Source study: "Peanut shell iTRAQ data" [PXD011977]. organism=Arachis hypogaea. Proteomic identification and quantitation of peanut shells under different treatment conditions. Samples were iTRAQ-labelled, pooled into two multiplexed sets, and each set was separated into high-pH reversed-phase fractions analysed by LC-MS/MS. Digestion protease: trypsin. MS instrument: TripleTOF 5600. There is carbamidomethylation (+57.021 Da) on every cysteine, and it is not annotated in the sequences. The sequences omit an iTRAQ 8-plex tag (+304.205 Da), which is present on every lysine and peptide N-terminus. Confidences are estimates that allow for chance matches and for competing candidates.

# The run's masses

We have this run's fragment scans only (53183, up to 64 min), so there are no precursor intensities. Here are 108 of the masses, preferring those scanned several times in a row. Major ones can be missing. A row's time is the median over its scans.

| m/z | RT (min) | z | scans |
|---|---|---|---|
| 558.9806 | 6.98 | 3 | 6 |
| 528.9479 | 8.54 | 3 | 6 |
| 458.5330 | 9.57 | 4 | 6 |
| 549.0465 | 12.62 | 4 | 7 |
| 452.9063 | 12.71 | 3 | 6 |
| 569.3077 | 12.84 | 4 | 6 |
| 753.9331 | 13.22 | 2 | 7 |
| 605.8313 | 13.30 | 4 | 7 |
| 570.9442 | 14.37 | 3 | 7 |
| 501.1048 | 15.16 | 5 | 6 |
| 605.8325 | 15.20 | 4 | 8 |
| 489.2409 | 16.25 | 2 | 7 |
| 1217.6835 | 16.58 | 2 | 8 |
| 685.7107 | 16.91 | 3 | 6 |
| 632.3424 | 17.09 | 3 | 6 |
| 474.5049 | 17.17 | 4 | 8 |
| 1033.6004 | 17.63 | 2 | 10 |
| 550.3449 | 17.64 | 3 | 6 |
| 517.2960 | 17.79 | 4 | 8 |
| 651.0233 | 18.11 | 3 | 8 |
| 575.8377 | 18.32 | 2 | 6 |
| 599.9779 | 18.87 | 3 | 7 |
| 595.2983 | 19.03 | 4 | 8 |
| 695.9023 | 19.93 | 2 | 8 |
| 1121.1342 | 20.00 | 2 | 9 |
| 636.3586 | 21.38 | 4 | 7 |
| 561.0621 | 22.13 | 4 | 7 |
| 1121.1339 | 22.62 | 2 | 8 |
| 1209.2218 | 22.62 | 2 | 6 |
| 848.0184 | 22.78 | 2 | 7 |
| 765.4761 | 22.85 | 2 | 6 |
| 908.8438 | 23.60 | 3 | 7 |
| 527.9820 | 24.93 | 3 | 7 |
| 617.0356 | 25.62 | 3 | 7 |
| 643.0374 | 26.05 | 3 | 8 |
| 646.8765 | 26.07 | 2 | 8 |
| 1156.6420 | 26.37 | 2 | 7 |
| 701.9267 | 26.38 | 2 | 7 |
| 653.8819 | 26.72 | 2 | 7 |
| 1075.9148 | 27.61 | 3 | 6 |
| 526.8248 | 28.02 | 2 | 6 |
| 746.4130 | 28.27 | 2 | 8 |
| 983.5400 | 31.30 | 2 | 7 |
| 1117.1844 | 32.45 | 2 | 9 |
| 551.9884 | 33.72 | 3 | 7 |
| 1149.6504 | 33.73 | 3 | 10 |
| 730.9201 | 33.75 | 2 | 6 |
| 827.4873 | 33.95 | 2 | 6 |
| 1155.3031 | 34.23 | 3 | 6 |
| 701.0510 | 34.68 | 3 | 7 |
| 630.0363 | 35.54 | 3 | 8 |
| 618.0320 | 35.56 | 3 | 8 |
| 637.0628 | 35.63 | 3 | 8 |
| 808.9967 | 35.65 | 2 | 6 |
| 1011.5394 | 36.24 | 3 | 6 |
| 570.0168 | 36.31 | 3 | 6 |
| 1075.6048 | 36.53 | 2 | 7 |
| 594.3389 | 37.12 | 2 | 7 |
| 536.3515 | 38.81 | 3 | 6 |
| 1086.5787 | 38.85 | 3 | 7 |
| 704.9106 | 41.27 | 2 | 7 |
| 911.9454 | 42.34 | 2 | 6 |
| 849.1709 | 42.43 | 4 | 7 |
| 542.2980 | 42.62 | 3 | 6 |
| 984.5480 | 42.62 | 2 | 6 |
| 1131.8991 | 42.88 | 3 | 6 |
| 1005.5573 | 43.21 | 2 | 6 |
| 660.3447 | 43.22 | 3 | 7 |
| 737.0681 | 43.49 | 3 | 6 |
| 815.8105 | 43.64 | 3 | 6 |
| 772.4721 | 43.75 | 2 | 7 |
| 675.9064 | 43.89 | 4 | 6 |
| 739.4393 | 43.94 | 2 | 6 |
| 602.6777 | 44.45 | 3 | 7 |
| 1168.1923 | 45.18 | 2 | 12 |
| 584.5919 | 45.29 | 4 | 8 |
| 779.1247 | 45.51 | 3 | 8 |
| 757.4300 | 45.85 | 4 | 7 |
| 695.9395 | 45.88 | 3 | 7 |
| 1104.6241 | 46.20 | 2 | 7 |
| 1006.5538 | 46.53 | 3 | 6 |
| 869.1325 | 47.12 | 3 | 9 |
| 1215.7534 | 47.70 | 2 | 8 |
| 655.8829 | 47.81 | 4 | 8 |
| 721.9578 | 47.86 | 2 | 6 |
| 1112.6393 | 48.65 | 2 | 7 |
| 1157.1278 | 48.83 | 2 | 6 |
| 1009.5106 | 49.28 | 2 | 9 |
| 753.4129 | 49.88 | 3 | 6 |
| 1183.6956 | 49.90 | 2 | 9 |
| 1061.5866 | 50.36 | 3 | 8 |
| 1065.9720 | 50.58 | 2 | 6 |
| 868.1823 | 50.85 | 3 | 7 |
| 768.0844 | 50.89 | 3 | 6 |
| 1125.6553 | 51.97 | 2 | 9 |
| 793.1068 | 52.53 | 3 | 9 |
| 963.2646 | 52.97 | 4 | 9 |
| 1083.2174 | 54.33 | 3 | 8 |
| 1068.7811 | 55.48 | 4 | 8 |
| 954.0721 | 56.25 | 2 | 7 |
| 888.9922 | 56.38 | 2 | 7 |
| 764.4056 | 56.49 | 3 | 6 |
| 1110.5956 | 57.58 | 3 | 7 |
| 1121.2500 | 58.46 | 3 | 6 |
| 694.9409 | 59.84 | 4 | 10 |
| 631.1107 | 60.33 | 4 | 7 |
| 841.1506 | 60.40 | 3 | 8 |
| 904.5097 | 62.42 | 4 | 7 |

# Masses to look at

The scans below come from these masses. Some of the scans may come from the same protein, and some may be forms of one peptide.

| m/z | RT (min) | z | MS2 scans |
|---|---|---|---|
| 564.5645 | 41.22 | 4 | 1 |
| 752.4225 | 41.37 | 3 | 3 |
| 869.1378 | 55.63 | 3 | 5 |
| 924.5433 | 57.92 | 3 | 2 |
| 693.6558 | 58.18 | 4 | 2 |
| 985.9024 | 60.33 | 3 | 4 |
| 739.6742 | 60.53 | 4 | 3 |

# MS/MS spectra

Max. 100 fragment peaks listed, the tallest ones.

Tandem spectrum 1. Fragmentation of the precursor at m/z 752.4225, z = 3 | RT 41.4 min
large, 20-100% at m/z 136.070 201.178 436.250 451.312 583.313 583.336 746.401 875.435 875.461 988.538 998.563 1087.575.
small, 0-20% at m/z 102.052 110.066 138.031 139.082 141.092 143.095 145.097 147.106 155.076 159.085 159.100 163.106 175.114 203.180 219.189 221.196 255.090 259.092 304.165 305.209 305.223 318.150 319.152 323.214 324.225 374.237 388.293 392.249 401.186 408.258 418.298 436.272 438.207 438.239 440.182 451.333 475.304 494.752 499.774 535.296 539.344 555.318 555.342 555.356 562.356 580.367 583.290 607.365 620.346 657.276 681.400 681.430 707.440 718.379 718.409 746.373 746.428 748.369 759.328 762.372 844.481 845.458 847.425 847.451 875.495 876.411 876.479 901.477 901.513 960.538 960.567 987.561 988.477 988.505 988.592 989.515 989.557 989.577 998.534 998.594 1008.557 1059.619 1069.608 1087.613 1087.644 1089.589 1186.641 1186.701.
Ion assignments: whole tag at 305.209, a1 at 408.258, b1 at 436.250, int FYE at 440.182, y1 at 451.312, y6++ at 499.774, y7++ at 535.296, a2 at 555.318, y2-H2O at 562.356, y2 at 580.367, b2 at 583.313, y3 at 681.400, a3 at 718.379, b3 at 746.373, precursor-H2O+++ at 746.401, y11-H2O++ at 746.428, y4 at 844.481, a4 at 847.425, b4 at 875.435, y5 at 901.477, b5 at 988.505, y6 at 998.534, b6 at 1087.575, b7 at 1186.641
Likeliest peptide: MFYEIVVAPGYTEK, very strong, 99%
Protein: MGS-like domain-containing protein (Ahy_B10g106236, A0A444XA98)

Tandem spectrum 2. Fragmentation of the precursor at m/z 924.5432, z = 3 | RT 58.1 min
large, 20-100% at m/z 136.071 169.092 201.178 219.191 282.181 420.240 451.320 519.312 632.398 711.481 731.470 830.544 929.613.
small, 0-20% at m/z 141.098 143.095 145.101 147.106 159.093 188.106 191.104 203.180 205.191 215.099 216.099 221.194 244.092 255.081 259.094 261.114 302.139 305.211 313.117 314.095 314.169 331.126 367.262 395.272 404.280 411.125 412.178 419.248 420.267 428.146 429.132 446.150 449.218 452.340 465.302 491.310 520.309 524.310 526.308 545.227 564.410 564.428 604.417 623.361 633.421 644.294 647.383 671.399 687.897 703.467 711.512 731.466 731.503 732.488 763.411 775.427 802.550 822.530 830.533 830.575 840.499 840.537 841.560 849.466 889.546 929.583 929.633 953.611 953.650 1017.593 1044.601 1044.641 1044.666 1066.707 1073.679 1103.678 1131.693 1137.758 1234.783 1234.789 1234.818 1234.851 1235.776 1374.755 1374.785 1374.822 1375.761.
Ion assignments: int PAL at 282.181, int VDS at 302.139, int DSQ-H2O at 313.117, int DSQ at 331.126, int PALL at 395.272, b1 at 420.240, y1 at 451.320, a2 at 491.310, b2 at 519.312, int PALLE at 524.310, y2 at 564.410, b3 at 632.398, a4 at 703.467, y3 at 711.481, b4 at 731.466, b5 at 830.533, y4 at 840.499, b6 at 929.583, y5 at 953.611, b7 at 1044.641, y6 at 1066.707, y8 at 1234.783, b10 at 1374.755
Likeliest peptide: DVLVVVDSQDYPALLEFLK, very strong, 99%
Protein: MGS-like domain-containing protein (Ahy_B10g106236, A0A444XA98)

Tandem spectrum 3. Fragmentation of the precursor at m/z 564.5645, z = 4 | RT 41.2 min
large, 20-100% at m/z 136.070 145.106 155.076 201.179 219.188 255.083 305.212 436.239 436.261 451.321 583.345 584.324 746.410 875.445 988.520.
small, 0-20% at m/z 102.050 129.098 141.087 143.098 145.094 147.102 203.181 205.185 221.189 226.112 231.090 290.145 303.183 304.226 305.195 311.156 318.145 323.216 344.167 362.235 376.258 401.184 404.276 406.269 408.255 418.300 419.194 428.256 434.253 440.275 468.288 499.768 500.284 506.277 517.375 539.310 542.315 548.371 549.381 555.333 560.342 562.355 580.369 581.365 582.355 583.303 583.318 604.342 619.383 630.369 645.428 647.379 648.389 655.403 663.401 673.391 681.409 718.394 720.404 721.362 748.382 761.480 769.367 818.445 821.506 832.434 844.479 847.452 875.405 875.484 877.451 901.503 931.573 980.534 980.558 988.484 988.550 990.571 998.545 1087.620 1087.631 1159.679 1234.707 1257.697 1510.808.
Same neutral mass as scan 1, in a different charge state and at about the same time. Recurring here: that scan's b4, b5, y1, y2, y3, y4, y6 and y6++.
Ion assignments: int PGY at 318.145, a1 at 408.255, int PGYT at 419.194, b1 at 436.261, y1 at 451.321, y6++ at 499.768, a2 at 555.333, y2-H2O at 562.355, y2 at 580.369, b2 at 583.318, y3-H2O at 663.401, y3 at 681.409, a3 at 718.394, y11-H2O++ at 746.410, y4 at 844.479, b4 at 875.445, y5 at 901.503, y6-H2O at 980.534, b5 at 988.520, y6 at 998.545, b8 at 1257.697
Likeliest peptide: MFYEIVVAPGYTEK, very strong, 99%
Protein: MGS-like domain-containing protein (Ahy_B10g106236, A0A444XA98)

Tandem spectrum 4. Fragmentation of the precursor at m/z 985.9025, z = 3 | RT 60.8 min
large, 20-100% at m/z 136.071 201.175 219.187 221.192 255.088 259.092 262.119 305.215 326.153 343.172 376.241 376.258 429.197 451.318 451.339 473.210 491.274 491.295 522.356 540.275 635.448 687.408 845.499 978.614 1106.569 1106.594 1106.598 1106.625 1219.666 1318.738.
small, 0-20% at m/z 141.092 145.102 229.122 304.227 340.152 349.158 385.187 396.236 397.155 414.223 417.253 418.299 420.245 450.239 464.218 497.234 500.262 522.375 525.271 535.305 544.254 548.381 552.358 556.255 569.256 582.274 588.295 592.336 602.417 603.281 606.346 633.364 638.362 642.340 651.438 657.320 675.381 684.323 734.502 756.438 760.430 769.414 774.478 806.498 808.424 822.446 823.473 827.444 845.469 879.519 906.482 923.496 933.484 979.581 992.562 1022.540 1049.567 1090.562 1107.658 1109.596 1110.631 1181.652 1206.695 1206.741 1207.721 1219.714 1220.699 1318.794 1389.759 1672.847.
Ion assignments: int FGG at 262.119, whole tag at 305.215, y1 at 451.318, b2 at 491.274, y2 at 522.356, y3 at 635.448, b4 at 687.408, y4 at 734.502, b6-H2O at 827.444, b6 at 845.469, b8 at 1049.567, b9 at 1106.569, y8 at 1206.695, b10 at 1219.666, b11 at 1318.738, b12 at 1389.759
Likeliest peptide: ADPVSAFGGIVAFNVEVDEVLAK, very strong, 99%
Protein: MGS-like domain-containing protein (Ahy_B10g106236, A0A444XA98)

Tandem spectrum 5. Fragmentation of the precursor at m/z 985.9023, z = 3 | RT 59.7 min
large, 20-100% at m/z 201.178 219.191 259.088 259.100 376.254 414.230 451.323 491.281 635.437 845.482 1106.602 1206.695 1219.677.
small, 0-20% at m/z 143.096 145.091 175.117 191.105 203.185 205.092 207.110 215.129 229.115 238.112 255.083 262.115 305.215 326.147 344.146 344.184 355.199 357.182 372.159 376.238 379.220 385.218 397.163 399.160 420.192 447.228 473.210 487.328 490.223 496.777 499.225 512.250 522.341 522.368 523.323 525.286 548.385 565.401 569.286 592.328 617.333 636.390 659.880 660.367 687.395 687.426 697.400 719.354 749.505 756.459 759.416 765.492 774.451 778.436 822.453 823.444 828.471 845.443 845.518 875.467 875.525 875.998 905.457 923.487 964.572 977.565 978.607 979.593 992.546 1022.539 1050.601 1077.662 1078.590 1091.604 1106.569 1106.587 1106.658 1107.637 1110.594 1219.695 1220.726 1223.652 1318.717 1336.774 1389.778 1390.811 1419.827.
Same precursor as scan 4. The peaks in common include that scan's b9, b10, b11, b12, y1, y2, y3 and y8.
Ion assignments: whole tag at 305.215, int EVD at 344.146, int PVSA at 355.199, b1 at 376.254, y1 at 451.323, b2 at 491.281, y2 at 522.368, y3 at 635.437, b4 at 687.395, b5 at 774.451, b6 at 845.482, b7 at 992.546, y7 at 1077.662, a9 at 1078.590, y18++ at 1091.604, b9 at 1106.587, y8 at 1206.695, b10 at 1219.677, b11 at 1318.717, b12 at 1389.778, y10 at 1419.827
Likeliest peptide: ADPVSAFGGIVAFNVEVDEVLAK, very strong, 99%
Protein: MGS-like domain-containing protein (Ahy_B10g106236, A0A444XA98)

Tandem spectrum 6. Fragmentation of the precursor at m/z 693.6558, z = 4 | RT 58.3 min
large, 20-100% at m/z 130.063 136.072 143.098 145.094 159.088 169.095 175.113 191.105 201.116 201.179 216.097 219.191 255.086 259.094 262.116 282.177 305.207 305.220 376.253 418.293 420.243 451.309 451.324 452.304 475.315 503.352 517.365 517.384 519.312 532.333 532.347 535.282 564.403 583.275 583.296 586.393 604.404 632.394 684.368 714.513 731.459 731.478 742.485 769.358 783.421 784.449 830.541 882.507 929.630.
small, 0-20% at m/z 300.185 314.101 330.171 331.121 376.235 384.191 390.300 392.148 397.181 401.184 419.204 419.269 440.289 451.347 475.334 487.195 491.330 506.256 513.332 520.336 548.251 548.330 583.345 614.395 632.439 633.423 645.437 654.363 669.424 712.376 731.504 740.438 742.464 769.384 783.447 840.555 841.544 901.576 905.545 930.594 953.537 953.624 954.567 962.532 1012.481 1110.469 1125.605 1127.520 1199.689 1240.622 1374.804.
The same neutral mass as scan 2, at another charge and at about the same time. Recurring here: that scan's b1, b2, b3, b4, b5, y1, y2 and y5.
Ion assignments: b1 at 420.243, y1 at 451.324, b2 at 519.312, y2 at 564.403, a3 at 604.404, b3-H2O at 614.395, b3 at 632.394, b4 at 731.459, b5 at 830.541, y5 at 953.624, y14-H2O++ at 962.532
Likeliest peptide: DVLVVVDSQDYPALLEFLK, strong, 90%
Protein: MGS-like domain-containing protein (Ahy_B10g106236, A0A444XA98)

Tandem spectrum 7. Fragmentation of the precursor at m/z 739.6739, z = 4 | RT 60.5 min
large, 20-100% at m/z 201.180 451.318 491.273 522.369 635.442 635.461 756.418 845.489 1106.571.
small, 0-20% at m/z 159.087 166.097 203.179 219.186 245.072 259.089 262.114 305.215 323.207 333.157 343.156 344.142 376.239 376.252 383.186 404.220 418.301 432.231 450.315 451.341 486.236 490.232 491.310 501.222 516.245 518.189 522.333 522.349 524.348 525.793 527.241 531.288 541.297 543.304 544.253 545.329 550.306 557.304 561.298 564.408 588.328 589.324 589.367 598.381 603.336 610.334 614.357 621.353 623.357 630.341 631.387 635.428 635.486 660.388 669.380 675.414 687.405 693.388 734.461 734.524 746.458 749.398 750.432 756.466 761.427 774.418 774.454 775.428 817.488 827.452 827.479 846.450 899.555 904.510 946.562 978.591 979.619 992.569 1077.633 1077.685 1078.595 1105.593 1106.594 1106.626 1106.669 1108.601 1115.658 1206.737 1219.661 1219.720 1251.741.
The same neutral mass as scan 5, at another charge. Recurring here: that scan's b1, b2, b4, b9, b10, y1 and y3.
Ion assignments: int AFN at 333.157, int EVD at 344.142, b1 at 376.252, y1 at 451.318, int FNVE at 490.232, b2 at 491.273, y2 at 522.349, b3 at 588.328, y3 at 635.442, b4-H2O at 669.380, b4 at 687.405, b5-H2O at 756.418, b5 at 774.418, y11-NH3++ at 775.428, b6-H2O at 827.452, y6 at 978.591, y7 at 1077.633, b9 at 1106.571, b10 at 1219.661
Likeliest peptide: ADPVSAFGGIVAFNVEVDEVLAK, very strong, 99%
Protein: MGS-like domain-containing protein (Ahy_B10g106236, A0A444XA98)

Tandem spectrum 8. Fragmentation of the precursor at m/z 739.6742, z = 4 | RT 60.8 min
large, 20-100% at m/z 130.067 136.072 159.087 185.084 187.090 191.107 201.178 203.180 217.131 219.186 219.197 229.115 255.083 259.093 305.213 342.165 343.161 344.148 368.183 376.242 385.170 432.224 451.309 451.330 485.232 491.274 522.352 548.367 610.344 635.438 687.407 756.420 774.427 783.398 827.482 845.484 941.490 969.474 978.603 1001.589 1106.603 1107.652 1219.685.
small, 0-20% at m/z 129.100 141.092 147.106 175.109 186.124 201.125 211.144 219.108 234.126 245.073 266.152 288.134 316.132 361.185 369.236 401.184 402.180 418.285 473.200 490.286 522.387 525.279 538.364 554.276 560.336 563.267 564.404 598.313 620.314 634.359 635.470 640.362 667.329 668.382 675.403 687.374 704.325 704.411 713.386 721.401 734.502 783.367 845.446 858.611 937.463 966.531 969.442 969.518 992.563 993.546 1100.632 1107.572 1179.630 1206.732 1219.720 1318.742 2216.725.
The same precursor as scan 7 and at about the same time. Recurring here: that scan's b1, b2, b4, b5, b10, y2 and y3.
Ion assignments: whole tag at 305.213, int NVE at 343.161, int FNV at 361.185, b1 at 376.242, int VAFN at 432.224, b2 at 491.274, y2 at 522.352, a3 at 560.336, y3 at 635.438, b4 at 687.407, y4 at 734.502, b5-H2O at 756.420, b5 at 774.427, b6 at 845.484, b10 at 1219.685, b11 at 1318.742
Likeliest peptide: ADPVSAFGGIVAFNVEVDEVLAK, strong, 90%
Protein: MGS-like domain-containing protein (Ahy_B10g106236, A0A444XA98)

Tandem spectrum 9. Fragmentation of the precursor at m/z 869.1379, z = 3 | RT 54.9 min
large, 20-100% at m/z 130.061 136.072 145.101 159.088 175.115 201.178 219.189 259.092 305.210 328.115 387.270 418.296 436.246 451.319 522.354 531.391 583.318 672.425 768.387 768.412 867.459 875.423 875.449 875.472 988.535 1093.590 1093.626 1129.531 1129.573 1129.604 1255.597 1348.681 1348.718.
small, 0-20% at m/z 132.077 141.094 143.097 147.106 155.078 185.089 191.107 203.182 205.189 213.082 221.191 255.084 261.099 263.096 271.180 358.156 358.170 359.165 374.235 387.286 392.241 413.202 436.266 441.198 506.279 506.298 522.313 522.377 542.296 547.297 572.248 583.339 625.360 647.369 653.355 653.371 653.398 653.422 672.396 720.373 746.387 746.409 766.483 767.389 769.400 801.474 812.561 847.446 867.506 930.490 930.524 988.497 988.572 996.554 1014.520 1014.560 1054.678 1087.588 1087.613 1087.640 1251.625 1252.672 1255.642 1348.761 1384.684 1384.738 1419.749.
Ion assignments: y2-NH3 at 271.180, whole tag at 305.210, y3 at 387.270, b1 at 436.246, b2 at 583.318, y6 at 672.396, b3 at 746.387, b4 at 875.423, y8 at 930.490, b5 at 988.497, y9-NH3 at 1014.520, b6 at 1087.588, y11 at 1251.625, y12 at 1348.681
Likeliest peptide: MFYEIVVAPGYTEEGLDVLR, strong, 90%
Protein: a variant or close relative of MGS-like domain-containing protein (Ahy_B10g106236, A0A444XA98)

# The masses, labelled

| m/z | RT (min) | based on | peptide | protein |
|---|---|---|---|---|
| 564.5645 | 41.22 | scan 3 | MFYEIVVAPGYTEK | MGS-like domain-containing protein (A0A444XA98) |
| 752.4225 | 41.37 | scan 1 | MFYEIVVAPGYTEK | MGS-like domain-containing protein (A0A444XA98) |
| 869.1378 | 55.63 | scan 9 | MFYEIVVAPGYTEEGLDVLR | a variant or close relative of MGS-like domain-containing protein (A0A444XA98) |
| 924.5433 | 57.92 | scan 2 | DVLVVVDSQDYPALLEFLK | MGS-like domain-containing protein (A0A444XA98) |
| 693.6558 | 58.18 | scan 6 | DVLVVVDSQDYPALLEFLK | MGS-like domain-containing protein (A0A444XA98) |
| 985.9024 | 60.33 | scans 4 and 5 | ADPVSAFGGIVAFNVEVDEVLAK | MGS-like domain-containing protein (A0A444XA98) |
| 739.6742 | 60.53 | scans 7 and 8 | ADPVSAFGGIVAFNVEVDEVLAK | MGS-like domain-containing protein (A0A444XA98) |

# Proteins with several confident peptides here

- Scans 1, 2, 3, 4, 5, 6, 7, 8 and 9: 4 peptides of MGS-like domain-containing protein (Ahy_B10g106236, A0A444XA98) or of its close relatives.